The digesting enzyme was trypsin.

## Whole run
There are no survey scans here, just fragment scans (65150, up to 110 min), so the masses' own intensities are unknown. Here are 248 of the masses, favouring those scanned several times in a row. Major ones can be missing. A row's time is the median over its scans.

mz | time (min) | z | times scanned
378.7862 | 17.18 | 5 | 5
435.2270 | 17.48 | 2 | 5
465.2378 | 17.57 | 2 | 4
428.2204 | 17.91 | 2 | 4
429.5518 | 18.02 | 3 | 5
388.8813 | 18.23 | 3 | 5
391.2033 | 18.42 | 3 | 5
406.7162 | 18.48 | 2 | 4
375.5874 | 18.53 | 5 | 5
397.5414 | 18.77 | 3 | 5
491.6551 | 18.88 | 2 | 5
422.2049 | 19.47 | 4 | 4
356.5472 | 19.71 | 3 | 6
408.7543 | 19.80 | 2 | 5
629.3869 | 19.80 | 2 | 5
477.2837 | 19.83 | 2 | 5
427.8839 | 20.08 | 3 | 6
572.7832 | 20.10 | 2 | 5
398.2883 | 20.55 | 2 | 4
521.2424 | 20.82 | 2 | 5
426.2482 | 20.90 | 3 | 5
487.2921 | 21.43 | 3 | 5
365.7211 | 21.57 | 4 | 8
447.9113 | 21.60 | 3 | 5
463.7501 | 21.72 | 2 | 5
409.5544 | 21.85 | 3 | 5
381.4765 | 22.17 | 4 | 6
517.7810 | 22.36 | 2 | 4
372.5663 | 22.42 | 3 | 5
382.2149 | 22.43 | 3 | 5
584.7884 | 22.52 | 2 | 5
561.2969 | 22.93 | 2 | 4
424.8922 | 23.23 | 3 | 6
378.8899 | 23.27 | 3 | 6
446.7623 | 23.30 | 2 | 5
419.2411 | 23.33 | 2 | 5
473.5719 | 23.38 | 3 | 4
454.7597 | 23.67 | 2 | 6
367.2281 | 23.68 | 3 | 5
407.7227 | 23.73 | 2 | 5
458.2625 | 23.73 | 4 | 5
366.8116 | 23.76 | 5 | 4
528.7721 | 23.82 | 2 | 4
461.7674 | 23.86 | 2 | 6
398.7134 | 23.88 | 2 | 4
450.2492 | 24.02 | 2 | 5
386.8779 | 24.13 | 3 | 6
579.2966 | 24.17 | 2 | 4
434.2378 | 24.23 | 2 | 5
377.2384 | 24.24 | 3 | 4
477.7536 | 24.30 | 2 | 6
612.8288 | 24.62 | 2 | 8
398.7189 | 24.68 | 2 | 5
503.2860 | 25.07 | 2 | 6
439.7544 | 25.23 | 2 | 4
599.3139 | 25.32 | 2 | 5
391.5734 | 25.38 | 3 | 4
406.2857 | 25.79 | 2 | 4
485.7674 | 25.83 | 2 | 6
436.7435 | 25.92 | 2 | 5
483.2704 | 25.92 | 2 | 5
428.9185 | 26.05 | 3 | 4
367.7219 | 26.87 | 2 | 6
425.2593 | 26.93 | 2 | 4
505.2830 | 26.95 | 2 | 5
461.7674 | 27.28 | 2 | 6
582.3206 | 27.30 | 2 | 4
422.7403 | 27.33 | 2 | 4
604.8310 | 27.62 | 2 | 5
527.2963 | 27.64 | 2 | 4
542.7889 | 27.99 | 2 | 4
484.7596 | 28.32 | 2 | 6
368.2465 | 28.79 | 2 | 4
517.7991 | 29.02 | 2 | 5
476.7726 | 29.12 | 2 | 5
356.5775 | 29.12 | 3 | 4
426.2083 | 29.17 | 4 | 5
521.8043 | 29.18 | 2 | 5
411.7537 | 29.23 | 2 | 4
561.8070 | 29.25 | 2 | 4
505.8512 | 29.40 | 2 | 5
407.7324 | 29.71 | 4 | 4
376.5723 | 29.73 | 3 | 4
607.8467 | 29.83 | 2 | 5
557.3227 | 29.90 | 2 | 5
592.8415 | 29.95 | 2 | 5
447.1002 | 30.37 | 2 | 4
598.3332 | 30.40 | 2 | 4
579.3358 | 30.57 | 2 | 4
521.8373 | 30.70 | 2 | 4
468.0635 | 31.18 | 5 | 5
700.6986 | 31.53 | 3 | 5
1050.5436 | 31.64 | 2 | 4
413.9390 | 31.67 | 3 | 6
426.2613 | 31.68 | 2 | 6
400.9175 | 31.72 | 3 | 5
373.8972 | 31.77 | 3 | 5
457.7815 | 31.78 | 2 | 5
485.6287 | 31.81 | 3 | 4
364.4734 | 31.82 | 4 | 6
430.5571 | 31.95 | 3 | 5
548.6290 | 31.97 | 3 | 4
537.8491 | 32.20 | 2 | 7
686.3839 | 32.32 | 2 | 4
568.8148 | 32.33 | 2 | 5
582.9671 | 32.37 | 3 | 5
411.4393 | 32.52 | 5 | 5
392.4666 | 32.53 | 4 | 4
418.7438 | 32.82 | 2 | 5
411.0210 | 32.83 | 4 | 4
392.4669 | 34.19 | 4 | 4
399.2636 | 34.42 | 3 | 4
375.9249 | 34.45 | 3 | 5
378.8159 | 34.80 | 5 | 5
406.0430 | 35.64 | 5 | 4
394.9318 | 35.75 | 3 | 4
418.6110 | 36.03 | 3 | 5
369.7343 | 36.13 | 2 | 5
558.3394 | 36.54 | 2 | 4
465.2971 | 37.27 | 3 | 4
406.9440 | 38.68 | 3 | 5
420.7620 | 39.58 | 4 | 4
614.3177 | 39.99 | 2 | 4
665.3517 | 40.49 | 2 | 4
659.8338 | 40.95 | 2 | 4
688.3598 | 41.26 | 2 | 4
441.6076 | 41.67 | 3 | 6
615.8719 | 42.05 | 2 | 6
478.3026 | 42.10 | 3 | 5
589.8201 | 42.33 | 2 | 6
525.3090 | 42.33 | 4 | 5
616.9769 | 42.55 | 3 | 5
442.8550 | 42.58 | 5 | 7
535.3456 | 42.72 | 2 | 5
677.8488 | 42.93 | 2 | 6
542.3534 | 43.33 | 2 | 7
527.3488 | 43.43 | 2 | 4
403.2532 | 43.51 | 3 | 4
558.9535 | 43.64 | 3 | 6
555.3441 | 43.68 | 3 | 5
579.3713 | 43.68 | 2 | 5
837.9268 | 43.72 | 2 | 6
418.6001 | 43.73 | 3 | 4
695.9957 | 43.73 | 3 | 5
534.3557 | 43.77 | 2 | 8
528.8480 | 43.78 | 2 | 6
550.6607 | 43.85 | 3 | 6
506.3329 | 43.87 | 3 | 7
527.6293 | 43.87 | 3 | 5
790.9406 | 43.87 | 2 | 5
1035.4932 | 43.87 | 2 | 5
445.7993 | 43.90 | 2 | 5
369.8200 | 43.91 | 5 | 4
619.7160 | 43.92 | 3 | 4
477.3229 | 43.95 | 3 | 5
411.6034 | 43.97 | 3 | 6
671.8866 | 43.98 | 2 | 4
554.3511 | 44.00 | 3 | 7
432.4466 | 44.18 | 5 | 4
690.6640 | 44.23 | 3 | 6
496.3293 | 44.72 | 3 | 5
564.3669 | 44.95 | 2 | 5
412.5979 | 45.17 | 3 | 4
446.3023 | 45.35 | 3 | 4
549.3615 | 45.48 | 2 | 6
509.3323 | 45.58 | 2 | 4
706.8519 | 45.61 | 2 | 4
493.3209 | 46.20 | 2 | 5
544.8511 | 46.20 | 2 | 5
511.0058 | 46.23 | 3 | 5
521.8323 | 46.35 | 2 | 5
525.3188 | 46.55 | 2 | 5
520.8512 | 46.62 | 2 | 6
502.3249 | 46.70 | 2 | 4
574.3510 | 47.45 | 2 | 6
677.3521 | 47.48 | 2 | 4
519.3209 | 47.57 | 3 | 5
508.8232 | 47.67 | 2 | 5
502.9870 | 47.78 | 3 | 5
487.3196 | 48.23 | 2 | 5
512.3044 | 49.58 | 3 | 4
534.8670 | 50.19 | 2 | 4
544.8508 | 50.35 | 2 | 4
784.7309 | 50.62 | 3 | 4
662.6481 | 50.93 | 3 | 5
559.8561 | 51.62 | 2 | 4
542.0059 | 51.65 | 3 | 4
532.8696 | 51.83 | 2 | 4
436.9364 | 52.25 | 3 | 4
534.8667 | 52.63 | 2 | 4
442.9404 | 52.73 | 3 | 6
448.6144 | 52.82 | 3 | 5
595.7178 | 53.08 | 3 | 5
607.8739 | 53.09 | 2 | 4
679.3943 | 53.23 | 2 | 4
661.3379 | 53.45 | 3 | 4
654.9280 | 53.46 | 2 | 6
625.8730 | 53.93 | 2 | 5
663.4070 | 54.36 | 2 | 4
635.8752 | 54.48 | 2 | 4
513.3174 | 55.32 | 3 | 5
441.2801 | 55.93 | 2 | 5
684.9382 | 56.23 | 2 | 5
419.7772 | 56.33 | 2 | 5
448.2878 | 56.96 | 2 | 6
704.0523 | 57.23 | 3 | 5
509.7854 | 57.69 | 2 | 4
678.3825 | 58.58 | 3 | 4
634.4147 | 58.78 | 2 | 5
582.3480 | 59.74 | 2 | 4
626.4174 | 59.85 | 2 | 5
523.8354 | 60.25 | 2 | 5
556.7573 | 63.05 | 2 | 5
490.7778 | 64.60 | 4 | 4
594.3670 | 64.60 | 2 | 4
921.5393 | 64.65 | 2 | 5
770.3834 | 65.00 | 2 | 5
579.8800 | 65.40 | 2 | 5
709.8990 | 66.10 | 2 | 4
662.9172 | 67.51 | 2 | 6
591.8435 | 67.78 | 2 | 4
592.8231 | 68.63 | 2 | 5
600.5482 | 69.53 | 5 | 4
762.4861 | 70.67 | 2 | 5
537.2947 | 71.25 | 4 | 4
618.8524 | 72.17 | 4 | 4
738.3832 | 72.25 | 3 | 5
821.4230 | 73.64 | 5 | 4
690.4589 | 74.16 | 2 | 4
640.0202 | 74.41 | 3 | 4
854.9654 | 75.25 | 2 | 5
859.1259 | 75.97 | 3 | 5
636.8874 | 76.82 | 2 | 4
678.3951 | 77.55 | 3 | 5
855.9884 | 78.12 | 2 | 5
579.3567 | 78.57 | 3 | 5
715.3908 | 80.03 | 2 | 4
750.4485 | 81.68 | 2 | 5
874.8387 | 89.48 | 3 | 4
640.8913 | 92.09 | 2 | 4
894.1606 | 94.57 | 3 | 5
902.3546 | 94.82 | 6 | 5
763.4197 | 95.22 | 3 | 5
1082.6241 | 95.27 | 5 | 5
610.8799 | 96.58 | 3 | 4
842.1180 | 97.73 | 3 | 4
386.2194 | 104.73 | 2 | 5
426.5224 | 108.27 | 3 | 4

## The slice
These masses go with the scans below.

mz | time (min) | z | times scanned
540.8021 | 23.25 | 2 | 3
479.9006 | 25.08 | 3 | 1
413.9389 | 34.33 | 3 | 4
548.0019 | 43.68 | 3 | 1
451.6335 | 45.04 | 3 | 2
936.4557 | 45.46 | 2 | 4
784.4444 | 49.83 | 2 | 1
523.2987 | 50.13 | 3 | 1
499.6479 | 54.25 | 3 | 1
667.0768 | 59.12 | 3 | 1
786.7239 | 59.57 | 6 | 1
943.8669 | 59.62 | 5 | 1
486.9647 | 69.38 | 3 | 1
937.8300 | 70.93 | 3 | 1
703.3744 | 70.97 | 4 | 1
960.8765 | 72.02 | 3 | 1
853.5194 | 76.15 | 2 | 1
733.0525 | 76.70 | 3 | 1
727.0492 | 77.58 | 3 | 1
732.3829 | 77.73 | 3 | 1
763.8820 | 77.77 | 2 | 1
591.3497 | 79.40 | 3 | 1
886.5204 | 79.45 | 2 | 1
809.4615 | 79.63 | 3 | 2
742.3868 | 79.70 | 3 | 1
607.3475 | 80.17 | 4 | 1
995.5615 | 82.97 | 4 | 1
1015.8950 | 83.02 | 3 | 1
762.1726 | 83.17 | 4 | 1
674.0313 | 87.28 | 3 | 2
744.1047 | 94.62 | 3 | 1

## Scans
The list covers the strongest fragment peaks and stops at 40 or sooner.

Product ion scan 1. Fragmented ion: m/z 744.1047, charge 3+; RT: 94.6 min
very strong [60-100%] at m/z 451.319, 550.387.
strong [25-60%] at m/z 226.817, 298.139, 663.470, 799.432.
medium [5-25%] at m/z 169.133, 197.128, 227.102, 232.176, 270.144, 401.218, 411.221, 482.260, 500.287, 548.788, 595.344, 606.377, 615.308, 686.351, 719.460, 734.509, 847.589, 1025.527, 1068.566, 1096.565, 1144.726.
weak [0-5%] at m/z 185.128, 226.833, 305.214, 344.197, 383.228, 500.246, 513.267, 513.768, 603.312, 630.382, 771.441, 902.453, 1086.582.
Peptide call: SSIPVFGVDALPEALALVK[TMTpro]
Match probability: 90%
Peaks accounted for:
- PV-28 internal, 169.133
- AL internal, 185.128
- PV internal, 197.128
- PE internal, 227.102
- b3-18, 270.144
- PEA internal, 298.139
- tag ion, 305.214
- PVF internal, 344.197
- PVFG internal, 401.218
- ALPE internal, 411.221
- y1, 451.319
- PEALA internal, 482.260
- PVFGV internal, 500.287
- y2, 550.387
- PEALAL internal, 595.344
- PVFGVD internal, 615.308
- y3, 663.470
- y4, 734.509
- y5, 847.589
- b9, 902.453
- b11-18, 1068.566
- b11, 1086.582
- y8, 1144.726

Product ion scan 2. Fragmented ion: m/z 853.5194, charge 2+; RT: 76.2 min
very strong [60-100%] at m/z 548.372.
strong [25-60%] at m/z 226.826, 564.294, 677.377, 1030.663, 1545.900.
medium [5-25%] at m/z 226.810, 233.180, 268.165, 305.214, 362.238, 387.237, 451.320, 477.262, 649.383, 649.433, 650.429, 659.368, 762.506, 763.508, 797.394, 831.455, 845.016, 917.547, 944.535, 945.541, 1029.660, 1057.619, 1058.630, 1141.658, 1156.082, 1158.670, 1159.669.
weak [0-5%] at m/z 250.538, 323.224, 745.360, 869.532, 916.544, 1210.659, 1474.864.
Peptide call: [TMTpro]-GDSLPGLLTPK[TMTpro]
Match probability: 99%
Peaks accounted for:
- LPG internal, 268.165
- tag ion, 305.214
- b1, 362.238
- y1, 451.320
- b2, 477.262
- y2, 548.372
- b3, 564.294
- a4, 649.383
- b4-18, 659.368
- b4, 677.377
- y4, 762.506
- b6, 831.455
- a7, 916.544
- b7, 944.535
- y7, 1029.660
- b8, 1057.619
- b8 13C, 1058.630
- b9, 1158.670

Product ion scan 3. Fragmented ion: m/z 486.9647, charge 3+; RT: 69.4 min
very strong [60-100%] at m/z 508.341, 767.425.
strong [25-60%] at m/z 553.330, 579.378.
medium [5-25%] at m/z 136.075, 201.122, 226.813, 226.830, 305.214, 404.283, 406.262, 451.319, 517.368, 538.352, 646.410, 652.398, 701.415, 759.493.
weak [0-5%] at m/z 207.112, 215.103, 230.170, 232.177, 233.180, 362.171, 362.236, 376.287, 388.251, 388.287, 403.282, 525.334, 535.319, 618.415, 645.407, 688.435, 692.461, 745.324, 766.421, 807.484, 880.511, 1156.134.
Peptide call: [TMTpro]-TFVDIAGK[TMTpro]
Match probability: 99%
Peaks accounted for:
- VD internal, 215.103
- tag ion, 305.214
- FVD internal, 362.171
- b1, 406.262
- y1, 451.319
- y2, 508.341
- a2, 525.334
- b2-18, 535.319
- b2, 553.330
- y3, 579.378
- b3, 652.398
- y4, 692.461
- b4, 767.425
- y5, 807.484
- b5, 880.511

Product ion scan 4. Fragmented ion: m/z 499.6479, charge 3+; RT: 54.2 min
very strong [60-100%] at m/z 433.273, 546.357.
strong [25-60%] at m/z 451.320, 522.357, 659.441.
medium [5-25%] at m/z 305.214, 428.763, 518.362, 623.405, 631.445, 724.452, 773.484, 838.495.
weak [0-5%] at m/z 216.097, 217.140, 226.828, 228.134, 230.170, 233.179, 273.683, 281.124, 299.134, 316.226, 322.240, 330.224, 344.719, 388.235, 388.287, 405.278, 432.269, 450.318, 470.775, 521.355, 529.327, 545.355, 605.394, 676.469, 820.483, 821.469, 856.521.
Peptide call: [TMTpro]-QLINTTAK[TMTpro]
Match probability: 99%
Peaks accounted for:
- NT internal, 216.097
- IN internal, 228.134
- tag ion, 305.214
- a1, 405.278
- b1, 433.273
- y1, 451.320
- a2, 518.362
- y2, 522.357
- b2-17, 529.327
- b2, 546.357
- y3-18, 605.394
- y3, 623.405
- a3, 631.445
- b3, 659.441
- y4, 724.452
- b4, 773.484
- y5-18, 820.483
- y5-17, 821.469
- y5, 838.495
- b5-18, 856.521

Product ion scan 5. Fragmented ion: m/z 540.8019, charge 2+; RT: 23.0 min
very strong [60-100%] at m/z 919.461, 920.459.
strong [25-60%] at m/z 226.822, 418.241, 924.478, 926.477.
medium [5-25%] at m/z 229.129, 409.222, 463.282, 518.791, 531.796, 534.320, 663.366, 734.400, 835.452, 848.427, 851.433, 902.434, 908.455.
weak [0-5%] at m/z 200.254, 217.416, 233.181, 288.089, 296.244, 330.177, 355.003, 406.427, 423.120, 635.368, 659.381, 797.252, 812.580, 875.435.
Peptide call: [TMTpro]-GTAEATAR
Match probability: 98%
Peaks accounted for:
- y2-17, 229.129
- y3-17, 330.177
- y4, 418.241
- b2, 463.282
- parent-18^2+, 531.796
- b3, 534.320
- a4, 635.368
- b4, 663.366
- b5, 734.400
- b6, 835.452

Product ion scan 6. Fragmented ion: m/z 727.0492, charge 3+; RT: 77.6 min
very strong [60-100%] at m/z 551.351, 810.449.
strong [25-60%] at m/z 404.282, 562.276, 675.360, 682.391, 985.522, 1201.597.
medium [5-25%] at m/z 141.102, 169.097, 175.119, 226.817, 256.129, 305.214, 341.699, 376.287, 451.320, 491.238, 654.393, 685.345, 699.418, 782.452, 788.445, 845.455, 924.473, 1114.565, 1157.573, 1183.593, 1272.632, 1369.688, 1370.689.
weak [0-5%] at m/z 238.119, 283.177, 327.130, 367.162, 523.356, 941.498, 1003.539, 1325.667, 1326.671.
Peptide call: [TMTpro]-VFMQPASEGT[Dehydrated]GIIAGGAMR
Match probability: 80%
Other possibilities: [TMTpro]-VFMQPASE[Dehydrated]GTGIIAGGAMR 5%
The peaks do not settle the modification site.
Peaks accounted for (top candidate):
- PA-28 internal, 141.102
- PA internal, 169.097
- y1, 175.119
- PAS-18 internal, 238.119
- PAS internal, 256.129
- tag ion, 305.214
- EGT[Dehydrated]G internal, 327.130
- a1, 376.287
- b1, 404.282
- y5, 491.238
- a2, 523.356
- b2, 551.351
- y6, 562.276
- a3, 654.393
- y7, 675.360
- b3, 682.391
- y15^2+, 685.345
- a4, 782.452
- y8, 788.445
- b4, 810.449
- y11, 985.522
- y12, 1114.565
- y13-18, 1183.593
- y13, 1201.597
- y14, 1272.632
- y15, 1369.688
- y15 13C, 1370.689

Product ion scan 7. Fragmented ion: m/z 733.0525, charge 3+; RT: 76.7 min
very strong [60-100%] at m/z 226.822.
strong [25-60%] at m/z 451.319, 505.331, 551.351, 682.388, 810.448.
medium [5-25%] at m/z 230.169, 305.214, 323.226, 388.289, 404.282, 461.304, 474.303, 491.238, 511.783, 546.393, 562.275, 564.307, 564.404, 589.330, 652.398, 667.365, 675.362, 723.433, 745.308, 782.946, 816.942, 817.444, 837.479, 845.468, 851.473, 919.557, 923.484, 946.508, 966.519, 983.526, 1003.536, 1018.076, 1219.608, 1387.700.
Peptide call: [TMTpro]-VFMQPASEGTGIIAGGAMR
Match probability: 99%
Peaks accounted for:
- tag ion, 305.214
- b1, 404.282
- y5, 491.238
- b2, 551.351
- y6, 562.275
- y7, 675.362
- b3, 682.388
- b4, 810.448
- y9, 845.468
- y10, 946.508
- y11, 1003.536
- y13, 1219.608
- y15, 1387.700

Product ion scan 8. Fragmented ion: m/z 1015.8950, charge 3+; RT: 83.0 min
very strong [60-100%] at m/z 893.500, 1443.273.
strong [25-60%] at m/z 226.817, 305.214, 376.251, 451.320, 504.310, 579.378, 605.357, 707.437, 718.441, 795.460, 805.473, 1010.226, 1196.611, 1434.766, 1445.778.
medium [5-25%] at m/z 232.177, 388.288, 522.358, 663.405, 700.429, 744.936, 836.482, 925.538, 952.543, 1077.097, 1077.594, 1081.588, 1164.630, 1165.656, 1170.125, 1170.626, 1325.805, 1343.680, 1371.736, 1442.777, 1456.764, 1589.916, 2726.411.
Peptide call: [TMTpro]-AQTISFEDFITYK[TMTpro]GEQGAK[TMTpro]
Match probability: 99%
Peaks accounted for:
- tag ion, 305.214
- b1, 376.251
- y1, 451.320
- b2, 504.310
- y2, 522.358
- y3, 579.378
- b3, 605.357
- y7^2+, 663.405
- b4-18, 700.429
- y4, 707.437
- b4, 718.441
- y8^2+, 744.936
- y9^2+, 795.460
- b5, 805.473
- y5, 836.482
- y6, 893.500
- y11^2+, 925.538
- b6, 952.543
- parent-17^3+, 1010.226
- b13^2+, 1077.097
- b13^2+ 13C, 1077.594
- b7, 1081.588
- y15^2+, 1164.630
- b15^2+, 1170.125
- b15^2+ 13C, 1170.626
- b8, 1196.611
- y7, 1325.805
- b9, 1343.680
- b10, 1456.764
- y9, 1589.916

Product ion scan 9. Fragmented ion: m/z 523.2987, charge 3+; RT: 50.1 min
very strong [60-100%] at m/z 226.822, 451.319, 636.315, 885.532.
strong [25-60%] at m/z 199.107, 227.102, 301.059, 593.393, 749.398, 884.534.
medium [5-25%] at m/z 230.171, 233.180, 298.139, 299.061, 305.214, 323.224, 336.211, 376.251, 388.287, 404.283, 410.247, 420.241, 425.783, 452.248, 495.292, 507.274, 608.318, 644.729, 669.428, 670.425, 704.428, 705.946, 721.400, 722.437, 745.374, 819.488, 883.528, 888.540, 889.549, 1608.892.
Peptide call: [TMTpro]-SDEIPEAAK[TMTpro]
Match probability: 99%
Peaks accounted for:
- PEA internal, 298.139
- tag ion, 305.214
- y5^2+, 410.247
- y1, 451.319
- b2, 507.274
- y3, 593.393
- a3, 608.318
- b3, 636.315
- y4-18, 704.428
- a4, 721.400
- y4, 722.437
- b4, 749.398
- y5, 819.488

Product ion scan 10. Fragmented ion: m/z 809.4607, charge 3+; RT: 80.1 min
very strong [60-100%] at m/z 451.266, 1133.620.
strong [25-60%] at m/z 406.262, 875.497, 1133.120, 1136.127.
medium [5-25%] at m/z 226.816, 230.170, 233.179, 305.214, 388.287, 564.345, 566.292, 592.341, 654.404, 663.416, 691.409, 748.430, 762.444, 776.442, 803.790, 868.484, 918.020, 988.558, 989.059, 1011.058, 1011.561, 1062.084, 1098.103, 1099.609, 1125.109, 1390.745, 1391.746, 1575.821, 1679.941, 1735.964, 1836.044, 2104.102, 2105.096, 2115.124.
Peptide call: [TMTpro]-TWVGGANEK[TMTpro]PLVDYLR
Match probability: 99%
Peaks accounted for:
- tag ion, 305.214
- b1, 406.262
- y3, 451.266
- a2, 564.345
- y4, 566.292
- b2, 592.341
- y8^2+, 654.404
- a3, 663.416
- b3, 691.409
- b4, 748.430
- b9^2+, 776.442
- parent-17^3+, 803.790
- y13^2+, 868.484
- y7, 875.497
- y14^2+, 918.020
- b13^2+, 988.558
- b13^2+ 13C, 989.059
- y15^2+, 1011.058
- y15^2+ 13C, 1011.561
- y13, 1735.964

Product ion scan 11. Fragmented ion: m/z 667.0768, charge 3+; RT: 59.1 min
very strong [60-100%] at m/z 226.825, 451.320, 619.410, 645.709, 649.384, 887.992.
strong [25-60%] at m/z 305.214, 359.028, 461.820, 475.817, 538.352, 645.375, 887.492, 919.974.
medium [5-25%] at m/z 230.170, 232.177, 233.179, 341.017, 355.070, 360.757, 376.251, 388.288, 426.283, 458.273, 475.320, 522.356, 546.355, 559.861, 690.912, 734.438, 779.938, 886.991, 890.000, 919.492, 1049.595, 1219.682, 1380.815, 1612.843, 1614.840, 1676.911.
Peptide call: [TMTpro]-K[TMTpro]NVPAFDPAK[TMTpro]
Match probability: 99%
Peaks accounted for:
- tag ion, 305.214
- b2^2+, 426.283
- y1, 451.320
- b3^2+, 475.817
- y2, 522.356
- b5^2+, 559.861
- y3, 619.410
- b7^2+, 690.912
- y4, 734.438
- y7, 1049.595
- b7, 1380.815

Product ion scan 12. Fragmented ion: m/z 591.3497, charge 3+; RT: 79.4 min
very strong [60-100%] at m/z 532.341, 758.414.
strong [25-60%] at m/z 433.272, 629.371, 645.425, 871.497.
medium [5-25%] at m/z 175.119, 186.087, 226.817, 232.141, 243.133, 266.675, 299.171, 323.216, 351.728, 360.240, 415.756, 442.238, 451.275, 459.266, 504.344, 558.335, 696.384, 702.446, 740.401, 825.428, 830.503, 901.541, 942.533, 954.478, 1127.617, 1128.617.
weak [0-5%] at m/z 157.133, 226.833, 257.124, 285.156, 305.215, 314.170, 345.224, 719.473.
Peptide call: [TMTpro]-QVLGQAIEAVNLGR
Match probability: 99%
Peaks accounted for:
- y1, 175.119
- GQ internal, 186.087
- y2, 232.141
- IE internal, 243.133
- GQA internal, 257.124
- AVN internal, 285.156
- LGQ internal, 299.171
- tag ion, 305.215
- AIE internal, 314.170
- y3, 345.224
- b1, 433.272
- y4-17, 442.238
- y4, 459.266
- a2, 504.344
- b2, 532.341
- y5, 558.335
- y6, 629.371
- b3, 645.425
- b4, 702.446
- y7-18, 740.401
- y7, 758.414
- b5, 830.503
- y8, 871.497
- b6, 901.541
- y9, 942.533
- y11, 1127.617
- y11 13C, 1128.617

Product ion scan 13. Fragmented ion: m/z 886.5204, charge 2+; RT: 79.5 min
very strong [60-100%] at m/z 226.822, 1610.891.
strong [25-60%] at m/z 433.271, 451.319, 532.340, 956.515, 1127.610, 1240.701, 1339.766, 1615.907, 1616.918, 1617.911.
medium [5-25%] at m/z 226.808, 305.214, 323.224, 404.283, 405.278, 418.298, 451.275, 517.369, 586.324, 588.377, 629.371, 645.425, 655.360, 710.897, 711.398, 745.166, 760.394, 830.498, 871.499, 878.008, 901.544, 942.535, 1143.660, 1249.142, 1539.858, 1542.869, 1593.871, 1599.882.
The same neutral mass as scan 12, in a different charge state and at about the same time. The peaks in common include scan 12's b2, b3, b5, b6, y6, y8, y9 and y11.
Peptide call: [TMTpro]-QVLGQAIEAVNLGR
Match probability: 90%
Peaks accounted for:
- tag ion, 305.214
- a1, 405.278
- b1, 433.271
- b2, 532.340
- y6, 629.371
- b3, 645.425
- b5, 830.498
- y8, 871.499
- parent-17^2+, 878.008
- b6, 901.544
- y9, 942.535
- y11, 1127.610
- b8, 1143.660
- y12, 1240.701
- y13, 1339.766

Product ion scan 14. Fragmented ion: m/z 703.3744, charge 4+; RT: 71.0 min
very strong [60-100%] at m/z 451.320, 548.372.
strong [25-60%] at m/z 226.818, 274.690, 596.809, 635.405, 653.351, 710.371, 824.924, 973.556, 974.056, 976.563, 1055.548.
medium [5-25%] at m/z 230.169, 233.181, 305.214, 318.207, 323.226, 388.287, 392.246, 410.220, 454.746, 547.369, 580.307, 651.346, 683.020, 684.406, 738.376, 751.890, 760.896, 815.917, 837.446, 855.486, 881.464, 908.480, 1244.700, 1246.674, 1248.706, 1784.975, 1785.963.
Peptide call: [TMTpro]-GSMASVAFHLNTQLNNGESPK[TMTpro]
Match probability: 99%
Peaks accounted for:
- y2^2+, 274.690
- tag ion, 305.214
- y3^2+, 318.207
- y1, 451.320
- y2, 548.372
- b3, 580.307
- b9^2+, 596.809
- y3, 635.405
- b4, 651.346
- b10^2+, 653.351
- b11^2+, 710.371
- b5, 738.376
- b12-18^2+, 751.890
- b12^2+, 760.896
- b13-18^2+, 815.917
- b13^2+, 824.924
- b6, 837.446
- b14^2+, 881.464
- b7, 908.480
- b8, 1055.548

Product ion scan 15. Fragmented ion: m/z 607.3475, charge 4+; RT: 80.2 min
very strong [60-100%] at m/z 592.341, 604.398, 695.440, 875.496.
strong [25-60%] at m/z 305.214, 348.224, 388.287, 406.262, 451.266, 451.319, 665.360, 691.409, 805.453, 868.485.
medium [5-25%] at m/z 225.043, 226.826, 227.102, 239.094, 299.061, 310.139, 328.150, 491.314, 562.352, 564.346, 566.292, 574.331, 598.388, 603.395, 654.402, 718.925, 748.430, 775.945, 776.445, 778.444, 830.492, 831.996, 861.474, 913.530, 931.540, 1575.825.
The same neutral mass as scan 10, at another charge and at about the same time. Shared peaks include scan 10's b3, b4, b9^2+, y3, y4, y7, y8^2+ and y13^2+.
Peptide call: [TMTpro]-TWVGGANEK[TMTpro]PLVDYLR
Match probability: 99%
Peaks accounted for:
- tag ion, 305.214
- b1, 406.262
- y3, 451.266
- EK[TMTpro] internal, 562.352
- a2, 564.346
- y4, 566.292
- b2-18, 574.331
- b2, 592.341
- y8^2+, 654.402
- y5, 665.360
- b3, 691.409
- y9^2+, 718.925
- b4, 748.430
- y10^2+, 775.945
- b9^2+, 776.445
- y6, 778.444
- b5, 805.453
- y13^2+, 868.485
- y7, 875.496

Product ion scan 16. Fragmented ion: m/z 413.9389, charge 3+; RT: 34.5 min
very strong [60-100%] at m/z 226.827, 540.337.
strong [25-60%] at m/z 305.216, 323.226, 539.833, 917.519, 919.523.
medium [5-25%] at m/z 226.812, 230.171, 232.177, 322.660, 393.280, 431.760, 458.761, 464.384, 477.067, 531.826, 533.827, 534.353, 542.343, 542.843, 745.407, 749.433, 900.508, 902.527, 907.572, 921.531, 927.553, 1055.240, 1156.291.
Peptide call: unknown

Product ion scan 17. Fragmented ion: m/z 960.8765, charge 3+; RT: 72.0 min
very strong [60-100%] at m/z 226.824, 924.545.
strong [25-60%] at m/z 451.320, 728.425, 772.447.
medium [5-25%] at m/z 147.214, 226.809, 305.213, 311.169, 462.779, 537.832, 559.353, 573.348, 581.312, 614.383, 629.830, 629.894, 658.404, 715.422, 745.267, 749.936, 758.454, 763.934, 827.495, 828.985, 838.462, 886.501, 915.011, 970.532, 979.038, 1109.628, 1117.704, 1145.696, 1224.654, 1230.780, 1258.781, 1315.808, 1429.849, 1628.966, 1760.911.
Peptide call: [TMTpro]-RLTTIANALGNNIN[Deamidated]GQPVNYK[TMTpro]
Match probability: 99%
Peaks accounted for:
- tag ion, 305.213
- PVN internal, 311.169
- y1, 451.320
- y5^2+, 462.779
- b7^2+, 537.832
- b8^2+, 573.348
- y2, 614.383
- b9^2+, 629.894
- b10^2+, 658.404
- b11^2+, 715.422
- y3, 728.425
- b12-17^2+, 763.934
- b12^2+, 772.447
- y4, 827.495
- b13^2+, 828.985
- b14^2+, 886.501
- b15^2+, 915.011
- y5, 924.545
- b16-17^2+, 970.532
- b16^2+, 979.038
- y7, 1109.628
- a8, 1117.704
- b8, 1145.696
- y8, 1224.654
- a9, 1230.780
- b9, 1258.781
- b10, 1315.808
- b11, 1429.849

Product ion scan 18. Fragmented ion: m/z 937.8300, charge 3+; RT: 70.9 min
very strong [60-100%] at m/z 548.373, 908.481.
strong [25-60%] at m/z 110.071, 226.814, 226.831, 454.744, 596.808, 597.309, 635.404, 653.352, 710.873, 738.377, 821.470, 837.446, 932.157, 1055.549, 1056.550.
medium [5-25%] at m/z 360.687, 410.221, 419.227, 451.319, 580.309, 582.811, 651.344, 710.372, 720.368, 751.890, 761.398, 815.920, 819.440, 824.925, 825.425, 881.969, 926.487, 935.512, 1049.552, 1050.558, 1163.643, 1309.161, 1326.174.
Peptide call: [TMTpro]-GSMASVAFHLNTQLNNGESPK[TMTpro] as its M+1 isotope
Match probability: 99%
Peaks accounted for:
- immonium H, 110.071
- y1, 451.319
- y2, 548.373
- b3, 580.309
- b9^2+, 596.808
- b9^2+ 13C, 597.309
- y3, 635.404
- b4, 651.344
- b10^2+, 653.352
- b11^2+, 710.372
- b11^2+ 13C, 710.873
- b5-18, 720.368
- b5, 738.377
- b12-18^2+, 751.890
- b13-18^2+, 815.920
- b6-18, 819.440
- y5, 821.470
- b13^2+, 824.925
- b13^2+ 13C, 825.425
- b6, 837.446
- b7, 908.481
- y6, 935.512
- y7, 1049.552
- y7 13C, 1050.558
- b8, 1055.549
- b8 13C, 1056.550

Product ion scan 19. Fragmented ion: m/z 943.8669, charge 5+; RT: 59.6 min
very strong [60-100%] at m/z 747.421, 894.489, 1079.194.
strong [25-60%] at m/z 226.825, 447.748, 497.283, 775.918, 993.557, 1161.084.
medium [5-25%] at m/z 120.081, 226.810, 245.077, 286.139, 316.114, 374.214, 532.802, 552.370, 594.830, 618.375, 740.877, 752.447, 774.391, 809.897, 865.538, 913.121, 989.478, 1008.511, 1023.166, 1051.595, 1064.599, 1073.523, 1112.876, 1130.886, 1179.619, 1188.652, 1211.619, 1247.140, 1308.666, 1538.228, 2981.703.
Peptide call: [TMTpro]-LAEEFVADEATPATTENEATPAHGEHAAPAGHHGEIAETK[TMTpro]
Match probability: 99%
Peaks accounted for:
- immonium F, 120.081
- DE internal, 245.077
- VAD internal, 286.139
- ADE internal, 316.114
- y2, 552.370
- y8^2+, 594.830
- b3, 618.375
- b4, 747.421
- y4, 752.447
- y20^3+, 774.391
- y12^2+, 775.918
- y5, 865.538
- b5, 894.489
- y26^3+, 989.478
- b6, 993.557
- y17^2+, 1008.511
- y27^3+, 1023.166
- y7, 1051.595
- b7, 1064.599
- y29^3+, 1079.194
- y30^3+, 1112.876
- b31^3+, 1130.886
- y20^2+, 1161.084
- b8, 1179.619
- y8, 1188.652
- y21^2+, 1211.619
- y22^2+, 1247.140
- b9, 1308.666

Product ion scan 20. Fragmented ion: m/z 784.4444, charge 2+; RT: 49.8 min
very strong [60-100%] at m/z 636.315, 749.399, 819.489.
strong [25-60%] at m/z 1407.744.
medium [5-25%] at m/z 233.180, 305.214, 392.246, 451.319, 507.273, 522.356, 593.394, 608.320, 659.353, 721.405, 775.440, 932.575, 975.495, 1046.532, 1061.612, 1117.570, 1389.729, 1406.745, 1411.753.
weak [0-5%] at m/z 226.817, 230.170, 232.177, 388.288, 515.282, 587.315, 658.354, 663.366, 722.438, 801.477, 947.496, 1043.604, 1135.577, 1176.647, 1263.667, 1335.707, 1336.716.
The same neutral mass as scan 9, at another charge and at about the same time. Recurring here: scan 9's b2, b3, b4, y1, y3, y4 and y5.
Peptide call: [TMTpro]-SDEIPEAAK[TMTpro]
Match probability: 99%
Peaks accounted for:
- tag ion, 305.214
- b1, 392.246
- y1, 451.319
- b2, 507.273
- y2, 522.356
- y3, 593.394
- a3, 608.320
- b3, 636.315
- a4, 721.405
- y4, 722.438
- b4, 749.399
- parent-18^2+, 775.440
- y5-18, 801.477
- y5, 819.489
- y6, 932.575
- a6, 947.496
- b6, 975.495
- y7-18, 1043.604
- b7, 1046.532
- y7, 1061.612
- b8, 1117.570
- y8, 1176.647

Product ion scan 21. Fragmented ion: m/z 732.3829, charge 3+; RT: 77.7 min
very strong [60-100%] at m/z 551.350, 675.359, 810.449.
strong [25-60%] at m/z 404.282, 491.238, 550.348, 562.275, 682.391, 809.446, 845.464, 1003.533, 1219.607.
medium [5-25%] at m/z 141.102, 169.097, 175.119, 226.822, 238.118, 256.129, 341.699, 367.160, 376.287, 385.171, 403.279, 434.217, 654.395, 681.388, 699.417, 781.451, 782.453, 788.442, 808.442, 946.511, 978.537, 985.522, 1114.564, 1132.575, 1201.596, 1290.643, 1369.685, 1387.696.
Peptide call: none found

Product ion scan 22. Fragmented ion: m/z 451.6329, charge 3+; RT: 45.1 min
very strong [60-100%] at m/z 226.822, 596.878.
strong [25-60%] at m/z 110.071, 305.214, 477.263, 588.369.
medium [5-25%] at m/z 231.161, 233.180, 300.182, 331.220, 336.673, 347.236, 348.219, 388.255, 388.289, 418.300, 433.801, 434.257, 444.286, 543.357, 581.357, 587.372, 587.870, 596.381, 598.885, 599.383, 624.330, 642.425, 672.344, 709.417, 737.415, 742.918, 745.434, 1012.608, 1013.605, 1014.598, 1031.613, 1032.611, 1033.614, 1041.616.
Peptide call: unknown

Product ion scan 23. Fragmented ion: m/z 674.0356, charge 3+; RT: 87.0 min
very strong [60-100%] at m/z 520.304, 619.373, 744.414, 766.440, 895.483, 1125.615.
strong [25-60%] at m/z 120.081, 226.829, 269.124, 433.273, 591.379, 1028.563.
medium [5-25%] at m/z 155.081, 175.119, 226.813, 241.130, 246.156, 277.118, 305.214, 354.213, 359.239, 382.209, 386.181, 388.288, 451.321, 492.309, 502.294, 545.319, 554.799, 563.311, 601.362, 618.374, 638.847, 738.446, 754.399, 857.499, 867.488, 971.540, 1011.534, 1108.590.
Peptide call: [TMTpro]-QSVFEPGNIAQWIAR
Match probability: 99%
Peaks accounted for:
- immonium F, 120.081
- PG internal, 155.081
- y1, 175.119
- y2, 246.156
- PGN internal, 269.124
- FE internal, 277.118
- tag ion, 305.214
- y3, 359.239
- PGNI internal, 382.209
- AQW internal, 386.181
- b1, 433.273
- a2, 492.309
- b2-18, 502.294
- b2, 520.304
- y4, 545.319
- y10-17^2+, 554.799
- y10^2+, 563.311
- a3, 591.379
- b3-18, 601.362
- b3, 619.373
- a4, 738.446
- y6, 744.414
- b4, 766.440
- y7, 857.499
- a5, 867.488
- b5, 895.483
- y8, 971.540
- y9-17, 1011.534
- y9, 1028.563
- y10-17, 1108.590
- y10, 1125.615

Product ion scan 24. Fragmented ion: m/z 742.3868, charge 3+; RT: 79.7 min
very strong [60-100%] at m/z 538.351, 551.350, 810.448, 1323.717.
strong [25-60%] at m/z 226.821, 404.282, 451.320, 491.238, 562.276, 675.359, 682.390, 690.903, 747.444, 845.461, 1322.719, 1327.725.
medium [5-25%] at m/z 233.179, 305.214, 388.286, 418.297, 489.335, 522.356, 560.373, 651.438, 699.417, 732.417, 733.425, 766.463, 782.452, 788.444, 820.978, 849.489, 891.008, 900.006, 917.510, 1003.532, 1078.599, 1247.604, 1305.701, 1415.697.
Compared with scan 7, the neutral mass is about 28.00 Da heavier. Recurring here: scan 7's b2, b3, b4, y5, y6, y7, y9 and y11. Moved by the same mass: scan 7's y13 to 1247.604, y15 to 1415.697.
Peptide call: [TMTpro]-VFMQPAS[Formyl]EGTGIIAGGAMR
Match probability: 85%
Peaks accounted for:
- tag ion, 305.214
- b1, 404.282
- y5, 491.238
- b2, 551.350
- y6, 562.276
- y7, 675.359
- b3, 682.390
- a4, 782.452
- y8, 788.444
- b4, 810.448
- y9, 845.461
- y11, 1003.532
- y13, 1247.604
- y15, 1415.697

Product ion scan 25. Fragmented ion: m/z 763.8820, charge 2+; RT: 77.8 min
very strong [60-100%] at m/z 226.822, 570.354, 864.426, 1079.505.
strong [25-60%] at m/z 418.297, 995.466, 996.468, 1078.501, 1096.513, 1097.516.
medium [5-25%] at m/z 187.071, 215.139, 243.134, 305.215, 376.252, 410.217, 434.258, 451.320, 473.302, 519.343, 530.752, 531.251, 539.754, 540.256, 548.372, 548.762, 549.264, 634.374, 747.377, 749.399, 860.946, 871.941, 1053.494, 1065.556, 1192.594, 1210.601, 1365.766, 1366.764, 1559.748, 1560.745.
Peptide call: [TMTpro]-LTDDDMTIIEG
Match probability: 99%
Peaks accounted for:
- y2-18, 187.071
- tag ion, 305.215
- b1, 418.297
- b2, 519.343
- b3, 634.374
- b4, 749.399
- b5, 864.426
- b6, 995.466
- b6 13C, 996.468
- b7-18, 1078.501
- b7, 1096.513

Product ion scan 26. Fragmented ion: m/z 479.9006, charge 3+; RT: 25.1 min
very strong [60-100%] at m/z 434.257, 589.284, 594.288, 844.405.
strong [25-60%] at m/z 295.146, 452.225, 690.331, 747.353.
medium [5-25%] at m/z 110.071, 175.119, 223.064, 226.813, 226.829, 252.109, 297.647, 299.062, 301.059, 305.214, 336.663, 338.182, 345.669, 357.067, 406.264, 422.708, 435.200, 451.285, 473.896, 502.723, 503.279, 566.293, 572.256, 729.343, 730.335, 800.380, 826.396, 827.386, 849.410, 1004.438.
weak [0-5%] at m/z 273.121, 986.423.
Peptide call: [TMTpro]-EC[Carbamidomethyl]PGTHNYR
Match probability: 99%
Peaks accounted for:
- immonium H, 110.071
- y1, 175.119
- HN internal, 252.109
- y4^2+, 295.146
- tag ion, 305.214
- y5-18^2+, 336.663
- y2, 338.182
- y5^2+, 345.669
- a1, 406.264
- y7^2+, 422.708
- b1, 434.257
- y3-17, 435.200
- y3, 452.225
- parent-18^3+, 473.896
- y8^2+, 502.723
- a2, 566.293
- y4-17, 572.256
- y4, 589.284
- b2, 594.288
- y5, 690.331
- y6-18, 729.343
- y6, 747.353
- y7-18, 826.396
- y7-17, 827.386
- y7, 844.405
- b5, 849.410
- y8-18, 986.423
- y8, 1004.438

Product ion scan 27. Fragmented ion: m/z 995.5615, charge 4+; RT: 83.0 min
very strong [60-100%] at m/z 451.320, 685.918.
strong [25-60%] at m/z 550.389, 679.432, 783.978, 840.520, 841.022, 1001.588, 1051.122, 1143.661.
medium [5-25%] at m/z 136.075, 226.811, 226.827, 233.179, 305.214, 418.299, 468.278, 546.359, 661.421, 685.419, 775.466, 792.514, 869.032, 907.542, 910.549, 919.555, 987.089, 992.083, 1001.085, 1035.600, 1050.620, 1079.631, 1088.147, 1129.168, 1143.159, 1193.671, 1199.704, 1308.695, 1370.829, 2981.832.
Peptide call: [TMTpro]-LQQTYK[TMTpro]PVIGTYVGQITTADGTQDLEVK[TMTpro]
Match probability: 99%
Peaks accounted for:
- immonium Y, 136.075
- tag ion, 305.214
- b1, 418.299
- y1, 451.320
- PVIGT internal, 468.278
- b2, 546.359
- y2, 550.389
- y3-18, 661.421
- y3, 679.432
- b6^2+, 685.918
- b4, 775.466
- b8^2+, 783.978
- y4, 792.514
- b9^2+, 840.520
- b9^2+ 13C, 841.022
- b10^2+, 869.032
- y5, 907.542
- b11-18^2+, 910.549
- b11^2+, 919.555
- b12-18^2+, 992.083
- b12^2+, 1001.085
- b12^2+ 13C, 1001.588
- y6, 1035.600
- b13^2+, 1050.620
- b13^2+ 13C, 1051.122
- b15^2+, 1143.159
- b15^2+ 13C, 1143.661
- y8, 1193.671
- b16^2+, 1199.704
- y9, 1308.695
- b6, 1370.829

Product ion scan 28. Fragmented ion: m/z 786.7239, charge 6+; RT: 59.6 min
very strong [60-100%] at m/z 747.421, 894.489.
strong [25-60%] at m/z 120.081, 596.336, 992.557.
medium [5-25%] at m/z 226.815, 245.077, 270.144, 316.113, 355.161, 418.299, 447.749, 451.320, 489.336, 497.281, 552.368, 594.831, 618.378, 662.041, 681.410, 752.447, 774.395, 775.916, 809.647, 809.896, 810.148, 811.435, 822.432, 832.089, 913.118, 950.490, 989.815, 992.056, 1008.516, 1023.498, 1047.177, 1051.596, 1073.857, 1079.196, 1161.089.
The same neutral mass as scan 19, at another charge and at about the same time. The peaks in common include that scan's y4, y7, y8^2+, y12^2+, y17^2+, y20^2+, y20^3+ and y29^3+.
Peptide call: [TMTpro]-LAEEFVADEATPATTENEATPAHGEHAAPAGHHGEIAETK[TMTpro]
Match probability: 90%
Peaks accounted for:
- immonium F, 120.081
- DE internal, 245.077
- ATP internal, 270.144
- ADE internal, 316.113
- b1, 418.299
- y1, 451.320
- b2, 489.336
- y2, 552.368
- y8^2+, 594.831
- b3, 618.378
- y3, 681.410
- b4, 747.421
- y4, 752.447
- y20^3+, 774.395
- y12^2+, 775.916
- y13^2+, 811.435
- b5, 894.489
- y17^2+, 1008.516
- y7, 1051.596
- y29^3+, 1079.196
- y20^2+, 1161.089

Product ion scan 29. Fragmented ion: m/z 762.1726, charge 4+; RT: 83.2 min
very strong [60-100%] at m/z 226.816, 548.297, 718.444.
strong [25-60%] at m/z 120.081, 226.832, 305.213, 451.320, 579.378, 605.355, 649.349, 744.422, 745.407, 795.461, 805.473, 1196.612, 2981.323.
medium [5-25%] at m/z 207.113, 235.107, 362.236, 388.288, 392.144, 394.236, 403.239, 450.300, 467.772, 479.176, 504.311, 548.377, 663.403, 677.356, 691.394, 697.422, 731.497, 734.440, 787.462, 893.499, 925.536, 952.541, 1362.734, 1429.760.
The same neutral mass as scan 8, in a different charge state and at about the same time. The peaks in common include that scan's b6, b8, y1, y3, y6, y7^2+, y9^2+ and y11^2+.
Peptide call: [TMTpro]-AQTISFEDFITYK[TMTpro]GEQGAK[TMTpro]
Match probability: 99%
Peaks accounted for:
- immonium F, 120.081
- SF-28 internal, 207.113
- SF internal, 235.107
- tag ion, 305.213
- FED internal, 392.144
- y1, 451.320
- SFED internal, 479.176
- b2, 504.311
- y3, 579.378
- b3, 605.355
- y7^2+, 663.403
- TYK[TMTpro] internal, 697.422
- b4, 718.444
- b5-18, 787.462
- y9^2+, 795.461
- b5, 805.473
- y6, 893.499
- y11^2+, 925.536
- b6, 952.541
- b8, 1196.612

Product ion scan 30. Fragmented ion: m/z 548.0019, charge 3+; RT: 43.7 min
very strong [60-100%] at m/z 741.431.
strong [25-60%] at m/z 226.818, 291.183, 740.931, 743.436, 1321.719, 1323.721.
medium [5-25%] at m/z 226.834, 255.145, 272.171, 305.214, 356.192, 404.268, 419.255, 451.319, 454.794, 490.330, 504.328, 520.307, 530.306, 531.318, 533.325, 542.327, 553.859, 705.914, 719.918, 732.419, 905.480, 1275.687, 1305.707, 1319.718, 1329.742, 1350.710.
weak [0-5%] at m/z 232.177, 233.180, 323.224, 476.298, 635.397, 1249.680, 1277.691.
Peptide call: [TMTpro]-K[TMTpro]GNVVYTPR
Match probability: 90%
Peaks accounted for:
- y2-17, 255.145
- y2, 272.171
- tag ion, 305.214
- y3-17, 356.192
- b3^2+, 454.794
- b4^2+, 504.328
- parent-17^3+, 542.327
- b5^2+, 553.859
- b6^2+, 635.397
- y8, 905.480

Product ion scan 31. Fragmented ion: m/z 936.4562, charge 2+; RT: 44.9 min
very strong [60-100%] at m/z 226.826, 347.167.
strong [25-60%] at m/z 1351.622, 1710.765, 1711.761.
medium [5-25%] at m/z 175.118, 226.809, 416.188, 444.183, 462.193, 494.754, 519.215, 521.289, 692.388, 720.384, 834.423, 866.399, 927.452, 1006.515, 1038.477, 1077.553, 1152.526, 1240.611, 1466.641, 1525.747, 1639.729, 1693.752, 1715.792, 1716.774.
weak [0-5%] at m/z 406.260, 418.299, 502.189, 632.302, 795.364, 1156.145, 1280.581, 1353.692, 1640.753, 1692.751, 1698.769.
Peptide call: [TMTpro]-TDAQNTAAYIGN[Deamidated]GDR
Match probability: 99%
Peaks accounted for:
- y1, 175.118
- y3, 347.167
- b1, 406.260
- y4-18, 444.183
- y4, 462.193
- y5-17, 502.189
- y5, 519.215
- b2, 521.289
- y6, 632.302
- a4, 692.388
- b4, 720.384
- y7, 795.364
- b5, 834.423
- y8, 866.399
- parent-18^2+, 927.452
- b7, 1006.515
- y10, 1038.477
- b8, 1077.553
- y11, 1152.526
- b9, 1240.611
- y12, 1280.581
- y13, 1351.622
- b10, 1353.692
- y14, 1466.641
- b12, 1525.747

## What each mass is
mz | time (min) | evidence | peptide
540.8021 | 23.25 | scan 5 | [TMTpro]-GTAEATAR
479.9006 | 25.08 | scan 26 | [TMTpro]-EC[Carbamidomethyl]PGTHNYR
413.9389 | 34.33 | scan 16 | unlabelled
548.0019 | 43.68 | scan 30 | [TMTpro]-K[TMTpro]GNVVYTPR
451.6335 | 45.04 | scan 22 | unlabelled
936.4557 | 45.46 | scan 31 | [TMTpro]-TDAQNTAAYIGN[Deamidated]GDR
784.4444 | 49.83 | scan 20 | [TMTpro]-SDEIPEAAK[TMTpro]
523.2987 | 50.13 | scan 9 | [TMTpro]-SDEIPEAAK[TMTpro]
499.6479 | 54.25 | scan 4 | [TMTpro]-QLINTTAK[TMTpro]
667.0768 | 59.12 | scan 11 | [TMTpro]-K[TMTpro]NVPAFDPAK[TMTpro]
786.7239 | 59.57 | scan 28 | [TMTpro]-LAEEFVADEATPATTENEATPAHGEHAAPAGHHGEIAETK[TMTpro]
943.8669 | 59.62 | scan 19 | [TMTpro]-LAEEFVADEATPATTENEATPAHGEHAAPAGHHGEIAETK[TMTpro]
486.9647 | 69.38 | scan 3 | [TMTpro]-TFVDIAGK[TMTpro]
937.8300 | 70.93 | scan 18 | [TMTpro]-GSMASVAFHLNTQLNNGESPK[TMTpro] as its M+1 isotope
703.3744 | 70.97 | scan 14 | [TMTpro]-GSMASVAFHLNTQLNNGESPK[TMTpro]
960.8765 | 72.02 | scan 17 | [TMTpro]-RLTTIANALGNNIN[Deamidated]GQPVNYK[TMTpro]
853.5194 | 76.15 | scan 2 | [TMTpro]-GDSLPGLLTPK[TMTpro]
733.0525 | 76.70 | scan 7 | [TMTpro]-VFMQPASEGTGIIAGGAMR
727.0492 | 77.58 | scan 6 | [TMTpro]-VFMQPASEGT[Dehydrated]GIIAGGAMR (site uncertain)
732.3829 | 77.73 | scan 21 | unlabelled
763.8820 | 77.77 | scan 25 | [TMTpro]-LTDDDMTIIEG
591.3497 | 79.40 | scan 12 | [TMTpro]-QVLGQAIEAVNLGR
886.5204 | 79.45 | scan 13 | [TMTpro]-QVLGQAIEAVNLGR
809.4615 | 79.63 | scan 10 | [TMTpro]-TWVGGANEK[TMTpro]PLVDYLR
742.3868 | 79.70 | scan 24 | [TMTpro]-VFMQPAS[Formyl]EGTGIIAGGAMR
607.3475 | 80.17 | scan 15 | [TMTpro]-TWVGGANEK[TMTpro]PLVDYLR
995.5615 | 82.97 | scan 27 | [TMTpro]-LQQTYK[TMTpro]PVIGTYVGQITTADGTQDLEVK[TMTpro]
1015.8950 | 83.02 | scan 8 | [TMTpro]-AQTISFEDFITYK[TMTpro]GEQGAK[TMTpro]
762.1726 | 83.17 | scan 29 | [TMTpro]-AQTISFEDFITYK[TMTpro]GEQGAK[TMTpro]
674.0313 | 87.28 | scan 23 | [TMTpro]-QSVFEPGNIAQWIAR
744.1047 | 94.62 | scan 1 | SSIPVFGVDALPEALALVK[TMTpro]